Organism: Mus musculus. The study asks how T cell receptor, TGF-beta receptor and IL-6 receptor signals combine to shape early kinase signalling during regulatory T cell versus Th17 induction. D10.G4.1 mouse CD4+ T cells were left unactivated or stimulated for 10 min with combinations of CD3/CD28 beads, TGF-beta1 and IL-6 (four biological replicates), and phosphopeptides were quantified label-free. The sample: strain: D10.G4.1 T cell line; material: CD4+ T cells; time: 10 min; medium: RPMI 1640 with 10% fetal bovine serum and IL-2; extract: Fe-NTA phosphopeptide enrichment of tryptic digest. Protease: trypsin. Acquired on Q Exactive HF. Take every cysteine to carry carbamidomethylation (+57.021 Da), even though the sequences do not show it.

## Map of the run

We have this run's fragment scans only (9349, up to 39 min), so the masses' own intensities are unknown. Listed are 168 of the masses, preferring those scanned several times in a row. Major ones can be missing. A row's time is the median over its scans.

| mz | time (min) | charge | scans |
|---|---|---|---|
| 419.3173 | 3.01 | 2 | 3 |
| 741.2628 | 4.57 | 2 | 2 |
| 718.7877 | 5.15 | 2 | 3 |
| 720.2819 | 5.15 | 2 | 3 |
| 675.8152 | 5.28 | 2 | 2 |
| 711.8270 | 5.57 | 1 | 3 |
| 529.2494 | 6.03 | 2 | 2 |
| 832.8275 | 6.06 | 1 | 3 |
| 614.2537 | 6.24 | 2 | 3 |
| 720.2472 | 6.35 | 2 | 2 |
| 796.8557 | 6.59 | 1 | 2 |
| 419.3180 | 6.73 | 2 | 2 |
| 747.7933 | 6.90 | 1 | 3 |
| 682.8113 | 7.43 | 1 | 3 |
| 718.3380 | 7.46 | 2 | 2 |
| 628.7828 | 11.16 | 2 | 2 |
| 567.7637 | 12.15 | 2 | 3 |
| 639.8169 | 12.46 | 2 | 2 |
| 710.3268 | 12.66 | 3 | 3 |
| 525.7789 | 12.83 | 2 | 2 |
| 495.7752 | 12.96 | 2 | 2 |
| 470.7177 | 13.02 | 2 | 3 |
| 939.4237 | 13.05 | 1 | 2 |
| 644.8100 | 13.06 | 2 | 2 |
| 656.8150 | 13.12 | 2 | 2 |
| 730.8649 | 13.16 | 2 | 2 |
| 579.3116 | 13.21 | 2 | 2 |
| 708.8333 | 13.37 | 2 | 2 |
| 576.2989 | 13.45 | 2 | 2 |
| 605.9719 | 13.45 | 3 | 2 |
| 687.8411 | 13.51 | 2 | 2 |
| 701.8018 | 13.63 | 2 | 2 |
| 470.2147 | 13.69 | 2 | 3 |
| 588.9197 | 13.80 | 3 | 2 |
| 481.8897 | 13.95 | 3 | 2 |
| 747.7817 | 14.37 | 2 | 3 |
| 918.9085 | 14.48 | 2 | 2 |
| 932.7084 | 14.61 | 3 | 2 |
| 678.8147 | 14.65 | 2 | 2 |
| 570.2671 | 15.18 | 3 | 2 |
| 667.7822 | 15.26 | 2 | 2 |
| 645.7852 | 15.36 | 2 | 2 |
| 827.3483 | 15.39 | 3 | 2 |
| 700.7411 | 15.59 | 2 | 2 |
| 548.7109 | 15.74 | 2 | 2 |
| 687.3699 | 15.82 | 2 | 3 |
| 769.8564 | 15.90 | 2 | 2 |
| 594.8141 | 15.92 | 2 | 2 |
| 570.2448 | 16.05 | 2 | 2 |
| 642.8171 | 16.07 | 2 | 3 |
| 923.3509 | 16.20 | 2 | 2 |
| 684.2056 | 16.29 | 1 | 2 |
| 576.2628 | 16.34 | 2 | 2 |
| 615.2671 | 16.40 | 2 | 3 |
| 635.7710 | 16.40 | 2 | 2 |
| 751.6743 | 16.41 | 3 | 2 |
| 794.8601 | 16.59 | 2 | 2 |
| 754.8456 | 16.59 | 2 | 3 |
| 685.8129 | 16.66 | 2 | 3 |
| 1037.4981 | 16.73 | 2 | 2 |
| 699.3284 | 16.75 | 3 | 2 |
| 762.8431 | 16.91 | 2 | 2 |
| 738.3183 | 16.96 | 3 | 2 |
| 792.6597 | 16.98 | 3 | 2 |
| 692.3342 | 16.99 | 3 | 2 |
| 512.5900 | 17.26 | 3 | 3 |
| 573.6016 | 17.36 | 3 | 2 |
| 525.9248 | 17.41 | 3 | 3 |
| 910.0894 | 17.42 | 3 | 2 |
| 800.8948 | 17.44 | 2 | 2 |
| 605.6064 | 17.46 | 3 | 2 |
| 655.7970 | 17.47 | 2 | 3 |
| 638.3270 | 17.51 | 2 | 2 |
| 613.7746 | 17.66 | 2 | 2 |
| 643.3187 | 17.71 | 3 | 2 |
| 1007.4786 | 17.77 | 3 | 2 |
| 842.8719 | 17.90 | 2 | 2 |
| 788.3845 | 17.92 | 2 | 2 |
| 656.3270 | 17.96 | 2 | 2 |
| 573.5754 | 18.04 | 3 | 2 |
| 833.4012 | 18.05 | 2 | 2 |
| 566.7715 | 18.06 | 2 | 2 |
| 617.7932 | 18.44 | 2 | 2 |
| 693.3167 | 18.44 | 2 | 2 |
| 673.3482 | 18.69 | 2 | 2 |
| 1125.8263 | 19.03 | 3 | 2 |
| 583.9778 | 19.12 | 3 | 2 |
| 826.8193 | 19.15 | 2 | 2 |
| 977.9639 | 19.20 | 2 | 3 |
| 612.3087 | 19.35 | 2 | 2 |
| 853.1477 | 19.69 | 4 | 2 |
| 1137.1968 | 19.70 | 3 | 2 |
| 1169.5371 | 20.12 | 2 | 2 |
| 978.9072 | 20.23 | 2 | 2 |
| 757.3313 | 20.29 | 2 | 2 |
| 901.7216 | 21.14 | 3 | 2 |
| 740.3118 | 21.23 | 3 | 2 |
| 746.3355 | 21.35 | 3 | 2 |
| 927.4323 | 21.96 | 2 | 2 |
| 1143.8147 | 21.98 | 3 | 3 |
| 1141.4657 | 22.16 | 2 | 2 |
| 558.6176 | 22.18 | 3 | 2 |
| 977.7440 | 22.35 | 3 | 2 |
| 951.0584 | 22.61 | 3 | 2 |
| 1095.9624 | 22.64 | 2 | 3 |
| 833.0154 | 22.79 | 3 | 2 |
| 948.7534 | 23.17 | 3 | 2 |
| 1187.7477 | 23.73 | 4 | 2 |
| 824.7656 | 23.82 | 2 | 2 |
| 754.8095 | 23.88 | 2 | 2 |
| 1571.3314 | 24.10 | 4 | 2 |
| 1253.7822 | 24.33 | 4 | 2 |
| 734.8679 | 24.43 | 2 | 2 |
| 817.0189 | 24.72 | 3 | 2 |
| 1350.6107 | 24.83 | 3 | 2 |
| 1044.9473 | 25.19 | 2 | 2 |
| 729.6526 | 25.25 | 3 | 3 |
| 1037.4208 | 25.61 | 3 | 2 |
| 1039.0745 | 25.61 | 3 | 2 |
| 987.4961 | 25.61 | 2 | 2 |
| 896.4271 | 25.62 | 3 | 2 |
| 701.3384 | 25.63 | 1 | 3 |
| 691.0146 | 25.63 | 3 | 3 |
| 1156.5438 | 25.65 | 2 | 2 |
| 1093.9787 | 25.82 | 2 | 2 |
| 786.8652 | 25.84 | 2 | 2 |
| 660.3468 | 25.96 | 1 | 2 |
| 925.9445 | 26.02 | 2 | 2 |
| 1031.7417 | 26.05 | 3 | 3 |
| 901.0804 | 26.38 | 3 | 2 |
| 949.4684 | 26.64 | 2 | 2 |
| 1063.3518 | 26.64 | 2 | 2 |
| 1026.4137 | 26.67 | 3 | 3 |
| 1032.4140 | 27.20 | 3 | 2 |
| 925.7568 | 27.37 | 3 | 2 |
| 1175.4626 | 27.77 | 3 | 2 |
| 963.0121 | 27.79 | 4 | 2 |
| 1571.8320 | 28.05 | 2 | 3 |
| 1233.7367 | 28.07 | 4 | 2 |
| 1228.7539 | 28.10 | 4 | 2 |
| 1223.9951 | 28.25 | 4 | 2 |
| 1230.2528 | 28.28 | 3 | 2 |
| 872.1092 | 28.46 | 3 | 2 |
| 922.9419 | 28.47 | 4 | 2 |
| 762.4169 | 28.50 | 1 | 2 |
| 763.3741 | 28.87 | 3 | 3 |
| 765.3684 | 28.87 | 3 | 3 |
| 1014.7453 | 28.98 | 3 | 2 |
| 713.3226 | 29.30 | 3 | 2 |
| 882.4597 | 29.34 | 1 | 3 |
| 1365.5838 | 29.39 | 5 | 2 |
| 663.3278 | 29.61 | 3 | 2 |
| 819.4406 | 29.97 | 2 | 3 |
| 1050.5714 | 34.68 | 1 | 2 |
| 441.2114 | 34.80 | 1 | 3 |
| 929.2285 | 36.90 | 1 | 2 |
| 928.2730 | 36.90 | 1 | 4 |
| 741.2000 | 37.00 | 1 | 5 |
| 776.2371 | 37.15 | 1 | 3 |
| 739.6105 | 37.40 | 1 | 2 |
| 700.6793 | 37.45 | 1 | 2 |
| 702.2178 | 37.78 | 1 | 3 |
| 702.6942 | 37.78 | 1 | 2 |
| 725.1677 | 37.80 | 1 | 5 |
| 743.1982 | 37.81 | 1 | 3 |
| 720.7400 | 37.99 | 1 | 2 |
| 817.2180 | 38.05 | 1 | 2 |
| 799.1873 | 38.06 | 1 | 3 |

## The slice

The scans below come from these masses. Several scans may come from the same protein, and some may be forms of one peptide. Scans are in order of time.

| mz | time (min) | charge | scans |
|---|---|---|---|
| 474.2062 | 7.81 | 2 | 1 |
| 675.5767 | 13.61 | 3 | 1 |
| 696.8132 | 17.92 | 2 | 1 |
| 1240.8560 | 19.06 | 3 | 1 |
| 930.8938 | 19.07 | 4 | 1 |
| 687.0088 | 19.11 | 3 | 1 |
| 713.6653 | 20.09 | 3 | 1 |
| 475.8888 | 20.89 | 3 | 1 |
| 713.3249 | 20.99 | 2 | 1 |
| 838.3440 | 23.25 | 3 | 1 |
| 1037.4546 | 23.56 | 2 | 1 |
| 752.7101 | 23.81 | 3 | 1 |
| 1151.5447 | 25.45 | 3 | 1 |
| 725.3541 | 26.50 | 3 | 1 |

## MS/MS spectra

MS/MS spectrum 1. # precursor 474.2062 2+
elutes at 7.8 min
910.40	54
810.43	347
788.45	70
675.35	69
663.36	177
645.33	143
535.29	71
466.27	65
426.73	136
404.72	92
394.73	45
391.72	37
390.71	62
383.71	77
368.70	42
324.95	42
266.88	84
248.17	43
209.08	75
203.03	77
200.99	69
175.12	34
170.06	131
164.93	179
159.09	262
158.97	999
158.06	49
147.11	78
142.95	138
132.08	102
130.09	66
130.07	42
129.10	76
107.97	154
Peak labels: no assignments
Best hit: unassigned

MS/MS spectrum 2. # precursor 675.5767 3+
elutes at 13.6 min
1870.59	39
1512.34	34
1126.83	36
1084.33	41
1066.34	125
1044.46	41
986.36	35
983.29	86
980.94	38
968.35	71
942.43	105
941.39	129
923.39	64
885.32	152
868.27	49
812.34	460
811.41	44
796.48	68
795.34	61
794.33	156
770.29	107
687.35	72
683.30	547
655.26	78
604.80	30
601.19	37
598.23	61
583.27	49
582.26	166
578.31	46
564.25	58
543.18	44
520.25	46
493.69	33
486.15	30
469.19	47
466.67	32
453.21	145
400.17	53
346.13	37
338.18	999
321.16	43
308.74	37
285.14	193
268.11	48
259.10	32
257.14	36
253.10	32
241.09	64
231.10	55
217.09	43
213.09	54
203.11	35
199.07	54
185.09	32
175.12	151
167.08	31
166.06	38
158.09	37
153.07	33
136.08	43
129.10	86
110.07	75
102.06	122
Peak labels: imm(E) (102.06); imm(H) (110.07); imm(Y) (136.08); y_1-NH3+ (158.09); y_1+ (175.12); int HD (253.10); a_2+ (257.14); int EE (259.10); b_2+ (285.14); y_2-NH3+ (321.16); y_2+ (338.18); b_3+ (400.17); y_3+ (453.21); b_4-H3PO4+ (469.19); y_4-H2O+ (564.25); y_4+ (582.26); b_5-H3PO4+ (598.23); y_5+ (683.30); y_6-H2O+ (794.33); y_6+ (812.34); b_8-H3PO4+ (885.32); y_7-H2O+ (923.39); y_7+ (941.39); b_8+ (983.29); b_9-H3PO4+ (986.36); b_9-H2O+ (1066.34); b_9+ (1084.33)
Best hit: FHDS(ph)EGDDTEETEDYR
How sure: firm
From: Bcl-2-associated transcription factor 1 (Bclaf1, Q8K019)

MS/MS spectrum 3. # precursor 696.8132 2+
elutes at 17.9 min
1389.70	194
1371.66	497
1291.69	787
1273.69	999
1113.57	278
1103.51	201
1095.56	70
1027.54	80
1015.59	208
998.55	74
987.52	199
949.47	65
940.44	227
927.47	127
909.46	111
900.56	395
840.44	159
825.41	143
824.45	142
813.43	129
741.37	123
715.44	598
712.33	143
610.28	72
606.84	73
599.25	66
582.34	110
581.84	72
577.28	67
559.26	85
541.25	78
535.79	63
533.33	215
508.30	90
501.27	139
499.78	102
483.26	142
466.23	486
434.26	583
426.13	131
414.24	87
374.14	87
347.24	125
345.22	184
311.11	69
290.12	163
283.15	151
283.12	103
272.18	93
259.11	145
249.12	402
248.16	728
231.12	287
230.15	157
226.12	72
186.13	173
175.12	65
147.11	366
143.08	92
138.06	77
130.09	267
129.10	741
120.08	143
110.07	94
Peak labels: y_1-H2O+ (129.10); y_1-NH3+ (130.09); b_2+ (143.08); y_1+ (147.11); y_2-H2O+ (230.15); y_2+ (248.16); b_3+ (290.12); y_3+ (345.22); y_4-H3PO4+ (414.24); int M(ox)YD (426.13); y_5-H3PO4+ (501.27); y_5+ (599.25); y_6+ (712.33); y_7+ (825.41); y_8+ (940.44); y_9+ (1103.51)
Best hit: AAM(ox)YDIISS(ph)PTK
How sure: good
Competing matches: AAM(ox)YDIIS(ph)SPTK [speculative]
From: Nipped-B-like protein (Nipbl, Q6KCD5)

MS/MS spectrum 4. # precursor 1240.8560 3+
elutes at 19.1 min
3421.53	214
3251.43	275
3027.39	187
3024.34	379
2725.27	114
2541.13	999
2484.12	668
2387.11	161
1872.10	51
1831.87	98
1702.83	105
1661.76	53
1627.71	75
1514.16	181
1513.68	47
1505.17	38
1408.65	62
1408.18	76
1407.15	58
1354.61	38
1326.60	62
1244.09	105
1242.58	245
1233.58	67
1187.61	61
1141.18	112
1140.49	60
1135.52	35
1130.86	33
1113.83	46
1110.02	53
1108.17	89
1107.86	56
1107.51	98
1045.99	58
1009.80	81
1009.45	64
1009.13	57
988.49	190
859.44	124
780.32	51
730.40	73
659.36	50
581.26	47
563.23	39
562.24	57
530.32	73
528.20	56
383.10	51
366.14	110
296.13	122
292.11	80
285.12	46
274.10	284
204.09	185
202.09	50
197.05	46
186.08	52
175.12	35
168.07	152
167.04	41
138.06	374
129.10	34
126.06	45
Peak labels: y_1+ (175.12); b_2+ (202.09); b_3-H3PO4+ (285.12); b_3+ (383.10); y_5+ (530.32); y_6+ (659.36); y_7+ (730.40); y_8+ (859.44); y_9+ (988.49); y_11+ (1187.61); y_23-H2O++ (1233.58); y_23++ (1242.58); y_25-NH3++ (1326.60); y_26-H2O++ (1354.61); y_27++ (1407.15); y_16+ (1702.83); y_17+ (1831.87); y_22+ (2387.11); y_33-H3PO4+ (3421.53)
Best hit: NST(ph)PSEPDSGQGPPAEEEEGEEEAAKEEAEAQGVR
How sure: fair
Competing matches: NSTPS(ph)EPDSGQGPPAEEEEGEEEAAKEEAEAQGVR [speculative]
From: Hepatoma-derived growth factor (Hdgf, P51859)

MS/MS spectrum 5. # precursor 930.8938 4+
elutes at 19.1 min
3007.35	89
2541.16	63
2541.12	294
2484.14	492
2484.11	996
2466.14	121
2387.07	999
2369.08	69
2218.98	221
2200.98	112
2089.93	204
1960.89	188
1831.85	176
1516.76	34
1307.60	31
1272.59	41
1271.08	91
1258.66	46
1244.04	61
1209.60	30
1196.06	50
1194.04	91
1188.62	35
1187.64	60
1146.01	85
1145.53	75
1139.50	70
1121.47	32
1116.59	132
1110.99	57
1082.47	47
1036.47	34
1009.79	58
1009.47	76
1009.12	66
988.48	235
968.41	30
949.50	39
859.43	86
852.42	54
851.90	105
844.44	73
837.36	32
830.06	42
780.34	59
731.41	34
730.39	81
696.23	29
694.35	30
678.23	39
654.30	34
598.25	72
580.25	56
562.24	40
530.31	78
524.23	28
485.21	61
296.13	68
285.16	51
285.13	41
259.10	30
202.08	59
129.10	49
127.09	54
Peak labels: b_2+ (202.08); b_3-H3PO4+ (285.13); y_5+ (530.31); b_6-H3PO4+ (598.25); y_18+++ (654.30); b_6-H2O+ (678.23); y_13++ (694.35); b_6+ (696.23); y_7+ (730.39); y_16++ (851.90); y_8+ (859.43); y_9+ (988.48); y_29+++ (1009.12); y_19-H2O++ (1036.47); y_22++ (1194.04); y_12+ (1258.66); y_24++ (1271.08); y_17+ (1831.85); y_18+ (1960.89); y_19+ (2089.93); y_20-H2O+ (2200.98); y_20+ (2218.98); y_22-H2O+ (2369.08); y_22+ (2387.07); y_23-H2O+ (2466.14); y_23+ (2484.11); y_24+ (2541.12); y_29-H2O+ (3007.35)
Best hit: NST(ph)PSEPDSGQGPPAEEEEGEEEAAKEEAEAQGVR
How sure: fair
Competing matches: NSTPS(ph)EPDSGQGPPAEEEEGEEEAAKEEAEAQGVR [speculative]
From: Hepatoma-derived growth factor (Hdgf, P51859)

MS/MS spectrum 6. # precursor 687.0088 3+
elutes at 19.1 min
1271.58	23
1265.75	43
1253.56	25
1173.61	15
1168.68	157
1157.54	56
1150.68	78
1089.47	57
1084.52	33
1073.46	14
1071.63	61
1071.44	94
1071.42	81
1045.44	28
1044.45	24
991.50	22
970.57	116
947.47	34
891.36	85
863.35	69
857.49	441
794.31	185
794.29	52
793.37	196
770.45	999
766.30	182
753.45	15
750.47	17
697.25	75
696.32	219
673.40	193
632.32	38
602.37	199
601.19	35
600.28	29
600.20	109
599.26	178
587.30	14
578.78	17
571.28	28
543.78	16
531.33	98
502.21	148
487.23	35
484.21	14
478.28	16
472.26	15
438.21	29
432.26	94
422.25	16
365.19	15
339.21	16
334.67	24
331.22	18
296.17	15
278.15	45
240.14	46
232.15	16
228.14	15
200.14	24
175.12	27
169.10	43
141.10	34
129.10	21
Peak labels: int PA-CO (141.10); int PA (169.10); y_1+ (175.12); y_2+ (232.15); int PAA (240.14); y_4+ (432.26); b_4-H3PO4+ (502.21); y_5+ (531.33); b_5-H3PO4+ (599.26); b_4+ (600.20); y_6+ (602.37); y_7+ (673.40); b_6-H3PO4+ (696.32); b_5+ (697.25); a_6+ (766.30); y_8+ (770.45); b_7-H3PO4+ (793.37); b_6+ (794.29); y_9+ (857.49); a_7+ (863.35); b_7+ (891.36); y_10+ (970.57); b_9-H2O+ (1071.42); y_11+ (1071.63); b_9+ (1089.47); y_12-H2O+ (1150.68); y_12+ (1168.68); y_13+ (1265.75); b_11-H2O+ (1271.58)
Best hit: M(ox)DRT(ph)PPPPTLSPAAVTVGR
How sure: firm
From: Polyhomeotic-like protein 3 (Phc3, Q8CHP6)

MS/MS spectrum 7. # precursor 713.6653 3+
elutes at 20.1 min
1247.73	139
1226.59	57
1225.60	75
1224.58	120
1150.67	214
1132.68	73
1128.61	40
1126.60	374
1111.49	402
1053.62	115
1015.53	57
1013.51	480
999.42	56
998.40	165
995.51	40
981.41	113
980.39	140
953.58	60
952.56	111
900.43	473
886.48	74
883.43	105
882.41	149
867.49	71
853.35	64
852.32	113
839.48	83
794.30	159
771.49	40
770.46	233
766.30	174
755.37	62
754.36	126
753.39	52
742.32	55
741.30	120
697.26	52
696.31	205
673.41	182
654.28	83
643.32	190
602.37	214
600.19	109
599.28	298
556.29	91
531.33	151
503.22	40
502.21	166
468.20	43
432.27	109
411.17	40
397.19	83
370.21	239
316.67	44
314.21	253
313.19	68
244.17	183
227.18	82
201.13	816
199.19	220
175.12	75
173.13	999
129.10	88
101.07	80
Compared with scan 6, this peptide measures about 79.97 Da heavier. Recurring here: that scan's b_5+, b_6+, y_1+, y_4+, y_5+, y_6+, y_7+ and y_8+.
Peak labels: y_1+ (175.12); b_7-H3PO4++ (397.19); y_4+ (432.27); b_4-H3PO4+ (502.21); y_5+ (531.33); b_5-H3PO4+ (599.28); b_4+ (600.19); y_6+ (602.37); y_7+ (673.41); b_6-H3PO4+ (696.31); b_5+ (697.26); a_6+ (766.30); y_8+ (770.46); b_6+ (794.30); y_9-H3PO4+ (839.48); y_10-H3PO4+ (952.56); y_11-H3PO4+ (1053.62); y_12-H3PO4+ (1150.67); y_13-H3PO4+ (1247.73)
Best hit: M(ox)DRT(ph)PPPPTLS(ph)PAAVTVGR
How sure: firm
From: Polyhomeotic-like protein 3 (Phc3, Q8CHP6)

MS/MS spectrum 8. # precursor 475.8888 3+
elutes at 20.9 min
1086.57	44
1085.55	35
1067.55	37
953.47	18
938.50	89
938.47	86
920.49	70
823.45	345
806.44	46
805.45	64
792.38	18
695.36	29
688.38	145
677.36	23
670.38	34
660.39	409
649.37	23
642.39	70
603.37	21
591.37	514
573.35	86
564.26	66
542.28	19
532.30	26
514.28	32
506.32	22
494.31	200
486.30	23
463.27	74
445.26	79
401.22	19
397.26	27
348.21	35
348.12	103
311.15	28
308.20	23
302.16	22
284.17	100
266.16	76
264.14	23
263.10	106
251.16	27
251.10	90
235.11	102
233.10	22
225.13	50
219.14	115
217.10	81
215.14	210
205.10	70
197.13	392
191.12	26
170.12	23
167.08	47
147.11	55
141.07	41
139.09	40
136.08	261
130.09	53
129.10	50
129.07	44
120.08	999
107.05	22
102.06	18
Peak labels: a_1+ (102.06); imm(F) (120.08); y_1-H2O+ (129.10); y_1-NH3+ (130.09); imm(Y) (136.08); y_1+ (147.11); a_2+ (215.14); b_2-H2O+ (225.13); int FD-CO (235.11); int FD (263.10); y_2-H2O+ (266.16); y_2+ (284.17); int PPL (308.20); int PLH (348.21); y_3+ (397.26); int PPLH (445.26); y_4+ (494.31); y_5+ (591.37); y_6-H3PO4+ (660.39); y_7-H3PO4+ (823.45); y_8-H3PO4+ (938.47); y_9-H3PO4+ (1085.55)
Best hit: ELFDYS(ph)PPLHK
How sure: firm
From: Bcl-2-associated transcription factor 1 (Bclaf1, Q8K019)

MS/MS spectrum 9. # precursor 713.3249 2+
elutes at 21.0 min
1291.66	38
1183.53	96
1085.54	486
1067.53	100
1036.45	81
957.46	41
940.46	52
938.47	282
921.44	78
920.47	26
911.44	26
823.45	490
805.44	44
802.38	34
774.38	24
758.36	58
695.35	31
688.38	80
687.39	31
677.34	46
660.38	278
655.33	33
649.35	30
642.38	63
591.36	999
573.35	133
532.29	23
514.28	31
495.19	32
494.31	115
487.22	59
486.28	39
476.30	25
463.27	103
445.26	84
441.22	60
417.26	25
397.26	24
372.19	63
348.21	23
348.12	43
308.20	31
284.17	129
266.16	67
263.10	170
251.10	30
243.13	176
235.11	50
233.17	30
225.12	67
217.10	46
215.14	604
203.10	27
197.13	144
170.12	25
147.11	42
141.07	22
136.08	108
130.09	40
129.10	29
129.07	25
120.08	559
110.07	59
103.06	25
The same neutral mass as scan 8, in a different charge state and at about the same time. Shared peaks include scan 8's y_1+, y_2+, y_3+, y_4+ and y_5+.
Peak labels: imm(H) (110.07); imm(F) (120.08); y_1-H2O+ (129.10); y_1-NH3+ (130.09); imm(Y) (136.08); y_1+ (147.11); a_2+ (215.14); b_2-H2O+ (225.12); int FD-CO (235.11); b_2+ (243.13); int FD (263.10); y_2-H2O+ (266.16); y_2+ (284.17); int PPL (308.20); int PLH (348.21); b_3-H2O+ (372.19); y_3+ (397.26); int PPLH (445.26); y_4-H2O+ (476.30); b_4-H2O+ (487.22); y_4+ (494.31); y_5+ (591.36); y_6-H3PO4+ (660.38); y_6+ (758.36); y_7-H3PO4+ (823.45); y_8-H3PO4+ (938.47); y_8+ (1036.45); y_9-H3PO4+ (1085.54); y_9+ (1183.53)
Best hit: ELFDYS(ph)PPLHK
How sure: good
From: Bcl-2-associated transcription factor 1 (Bclaf1, Q8K019)

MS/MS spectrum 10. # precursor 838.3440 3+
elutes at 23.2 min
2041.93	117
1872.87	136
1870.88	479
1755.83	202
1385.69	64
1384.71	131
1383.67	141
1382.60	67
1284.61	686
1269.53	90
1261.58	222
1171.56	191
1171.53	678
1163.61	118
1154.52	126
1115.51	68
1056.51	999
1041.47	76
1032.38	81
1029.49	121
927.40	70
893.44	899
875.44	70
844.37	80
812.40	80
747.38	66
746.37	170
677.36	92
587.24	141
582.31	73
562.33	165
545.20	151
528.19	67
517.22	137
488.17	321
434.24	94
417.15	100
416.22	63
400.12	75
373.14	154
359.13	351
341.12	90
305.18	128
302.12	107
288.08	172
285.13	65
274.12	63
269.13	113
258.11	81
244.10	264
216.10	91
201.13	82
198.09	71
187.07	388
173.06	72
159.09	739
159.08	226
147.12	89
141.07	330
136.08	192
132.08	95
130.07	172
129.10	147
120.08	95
Peak labels: imm(F) (120.08); y_1-H2O+ (129.10); imm(Y) (136.08); y_1+ (147.12); a_2+ (159.08); imm(W) (159.09); int DG (173.06); b_2+ (187.07); y_2-NH3+ (201.13); a_3+ (216.10); b_3+ (244.10); int DGD (288.08); y_3+ (305.18); b_4+ (359.13); y_4-H2O+ (416.22); y_4+ (434.24); int DDQE (488.17); b_5+ (545.20); y_5+ (562.33); y_7-H3PO4+ (746.37); y_8-H3PO4+ (893.44); y_15++ (927.40); b_9+ (1032.38); y_9-H3PO4+ (1056.51); y_10-H3PO4+ (1171.53); y_10+ (1269.53); y_11-H3PO4+ (1284.61); y_11+ (1382.60); y_15-H3PO4+ (1755.83); y_16-H3PO4+ (1870.88)
Best hit: ADGDWDDQEVLDYFS(ph)DKESAK
How sure: firm
From: Bcl-2-associated transcription factor 1 (Bclaf1, Q8K019)

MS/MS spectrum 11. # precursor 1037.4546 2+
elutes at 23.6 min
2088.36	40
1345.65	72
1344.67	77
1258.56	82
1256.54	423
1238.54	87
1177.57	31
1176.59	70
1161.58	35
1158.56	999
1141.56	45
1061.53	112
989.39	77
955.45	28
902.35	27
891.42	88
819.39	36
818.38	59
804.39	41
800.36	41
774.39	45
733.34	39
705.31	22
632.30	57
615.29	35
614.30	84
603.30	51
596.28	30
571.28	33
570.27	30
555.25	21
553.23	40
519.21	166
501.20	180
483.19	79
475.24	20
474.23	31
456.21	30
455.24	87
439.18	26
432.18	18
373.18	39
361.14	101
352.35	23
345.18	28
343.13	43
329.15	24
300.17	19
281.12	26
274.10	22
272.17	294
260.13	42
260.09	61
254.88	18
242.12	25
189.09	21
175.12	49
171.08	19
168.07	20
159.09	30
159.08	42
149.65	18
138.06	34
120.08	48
Peak labels: b_2+ (159.08); imm(W) (159.09); int TS-H2O (171.08); y_1+ (175.12); int TS (189.09); b_3-H2O+ (242.12); b_3+ (260.13); y_2+ (272.17); int IW (300.17); b_4-H2O+ (329.15); int TSGD (361.14); int SGDI (373.18); y_3+ (439.18); y_4-H3PO4+ (455.24); b_6-H2O+ (501.20); b_6+ (519.21); y_5-H3PO4+ (570.27); b_7+ (632.30); y_6-H3PO4+ (733.34); b_8-H2O+ (800.36); y_7-H3PO4+ (804.39); b_8+ (818.38); y_8-H3PO4+ (891.42); y_7+ (902.35); y_8+ (989.39); y_10-H3PO4+ (1061.53); y_11-H3PO4+ (1158.56); y_11-H2O+ (1238.54); y_11+ (1256.54); y_12-H3PO4+ (1344.67)
Best hit: SATSGDIWPGLSAYDNS(ph)PR
How sure: firm
From: Bcl-2-associated transcription factor 1 (Bclaf1, Q8K019)

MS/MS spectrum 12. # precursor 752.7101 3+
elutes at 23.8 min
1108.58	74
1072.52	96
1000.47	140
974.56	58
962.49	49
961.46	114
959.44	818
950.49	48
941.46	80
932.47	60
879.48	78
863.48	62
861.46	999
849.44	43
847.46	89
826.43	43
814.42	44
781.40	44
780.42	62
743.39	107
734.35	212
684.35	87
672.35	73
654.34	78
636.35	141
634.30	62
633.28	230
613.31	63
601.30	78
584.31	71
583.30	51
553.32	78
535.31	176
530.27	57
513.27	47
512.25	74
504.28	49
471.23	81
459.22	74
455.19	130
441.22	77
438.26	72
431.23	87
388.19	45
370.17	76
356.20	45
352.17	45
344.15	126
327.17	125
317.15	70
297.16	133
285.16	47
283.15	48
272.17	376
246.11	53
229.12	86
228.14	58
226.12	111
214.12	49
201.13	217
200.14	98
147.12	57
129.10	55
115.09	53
Peak labels: int PQ (226.12); b_3+ (246.11); y_2+ (272.17); b_4+ (317.15); b_5-H2O+ (370.17); b_5+ (388.19); y_8-H3PO4++ (431.23); b_6-H2O+ (441.22); b_6+ (459.22); b_7-H2O+ (512.25); y_5-H3PO4+ (535.31); y_10-H2O++ (584.31); b_8+ (601.30); y_5+ (633.28); y_6-H3PO4+ (636.35); b_11+ (814.42); y_8-H3PO4+ (861.46); y_8+ (959.44); y_9-H3PO4+ (974.56); b_13+ (1000.47); y_9+ (1072.52)
Best hit: SSAAAAAAAAAEGALLPQTPPS(ph)PR
How sure: good
From: Ras-specific guanine nucleotide-releasing factor RalGPS2 (Ralgps2, Q9ERD6)

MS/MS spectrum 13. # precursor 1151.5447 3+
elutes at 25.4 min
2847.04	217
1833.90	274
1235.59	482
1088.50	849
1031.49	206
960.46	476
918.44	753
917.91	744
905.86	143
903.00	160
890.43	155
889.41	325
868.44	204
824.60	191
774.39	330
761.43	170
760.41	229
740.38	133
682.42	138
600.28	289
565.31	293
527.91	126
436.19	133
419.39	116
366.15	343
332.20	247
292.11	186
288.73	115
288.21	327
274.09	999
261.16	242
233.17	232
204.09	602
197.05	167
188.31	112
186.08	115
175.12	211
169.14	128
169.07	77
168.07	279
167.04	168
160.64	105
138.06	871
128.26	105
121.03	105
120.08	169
Peak labels: imm(F) (120.08); y_1+ (175.12); a_2+ (233.17); b_2+ (261.16); y_2+ (288.21); b_3+ (332.20); int PTGSQE (600.28); b_7+ (760.41); y_6+ (774.39); y_7+ (889.41); y_8+ (960.46); y_9+ (1031.49); y_11+ (1235.59)
Best hit: FLAVSQNPGDVLT(ph)PVPTGSQEFGAADQQDDLR
How sure: fair
From: Golgin subfamily A member 2 (Golga2, Q921M4), if the peptide is right

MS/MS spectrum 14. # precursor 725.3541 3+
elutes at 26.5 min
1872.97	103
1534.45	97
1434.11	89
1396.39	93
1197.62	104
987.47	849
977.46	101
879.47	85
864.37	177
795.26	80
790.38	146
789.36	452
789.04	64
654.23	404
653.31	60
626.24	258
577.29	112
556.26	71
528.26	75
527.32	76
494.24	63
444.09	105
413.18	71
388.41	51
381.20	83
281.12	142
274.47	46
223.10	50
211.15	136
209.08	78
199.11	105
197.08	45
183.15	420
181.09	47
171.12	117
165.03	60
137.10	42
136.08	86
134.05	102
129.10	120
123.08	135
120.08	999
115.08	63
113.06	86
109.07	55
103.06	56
Peak labels: y_1-H2O+ (129.10); b_3+ (444.09); y_9++ (494.24); b_5-H3PO4+ (556.26); y_5+ (577.29); b_6-H3PO4+ (653.31); b_5+ (654.23); y_7+ (789.36); b_7+ (864.37); b_8-H3PO4+ (879.47); b_8+ (977.46); y_9+ (987.47); y_11+ (1197.62)
Best hit: M(ox)ES(ph)PIPILPLPTPDAETEK
How sure: good
From: Septin-5 (Septin5, Q9Z2Q6)

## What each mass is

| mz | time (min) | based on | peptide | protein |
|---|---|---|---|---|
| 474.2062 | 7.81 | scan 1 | no label | - |
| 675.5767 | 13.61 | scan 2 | FHDS(ph)EGDDTEETEDYR | Bclaf1 |
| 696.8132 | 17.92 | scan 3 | AAM(ox)YDIISS(ph)PTK (site uncertain) | Nipbl |
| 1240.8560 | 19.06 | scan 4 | NST(ph)PSEPDSGQGPPAEEEEGEEEAAKEEAEAQGVR (site uncertain) | Hdgf |
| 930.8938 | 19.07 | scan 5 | NST(ph)PSEPDSGQGPPAEEEEGEEEAAKEEAEAQGVR (site uncertain) | Hdgf |
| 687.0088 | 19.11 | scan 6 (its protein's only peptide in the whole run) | M(ox)DRT(ph)PPPPTLSPAAVTVGR | Phc3 (rests on one peptide) |
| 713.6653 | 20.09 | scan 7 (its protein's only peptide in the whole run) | M(ox)DRT(ph)PPPPTLS(ph)PAAVTVGR | Phc3 (rests on one peptide) |
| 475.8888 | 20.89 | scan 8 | ELFDYS(ph)PPLHK | Bclaf1 |
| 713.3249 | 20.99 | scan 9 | ELFDYS(ph)PPLHK | Bclaf1 |
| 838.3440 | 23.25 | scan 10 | ADGDWDDQEVLDYFS(ph)DKESAK | Bclaf1 |
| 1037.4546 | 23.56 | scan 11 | SATSGDIWPGLSAYDNS(ph)PR | Bclaf1 |
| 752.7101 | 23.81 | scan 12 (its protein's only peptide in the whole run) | SSAAAAAAAAAEGALLPQTPPS(ph)PR | Ralgps2 (rests on one peptide) |
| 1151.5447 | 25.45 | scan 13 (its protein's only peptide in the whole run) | FLAVSQNPGDVLT(ph)PVPTGSQEFGAADQQDDLR (uncertain) | Golga2, if the peptide is right (rests on one peptide) |
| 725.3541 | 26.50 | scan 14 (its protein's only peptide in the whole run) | M(ox)ES(ph)PIPILPLPTPDAETEK | Septin5 (rests on one peptide) |

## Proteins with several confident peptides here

- Scans 2, 8, 9, 10 and 11: 4 peptides of Bcl-2-associated transcription factor 1 (Bclaf1, Q8K019). These scans cover residues 205-223, 369-389, 392-407 and 505-515 of its 919 residues.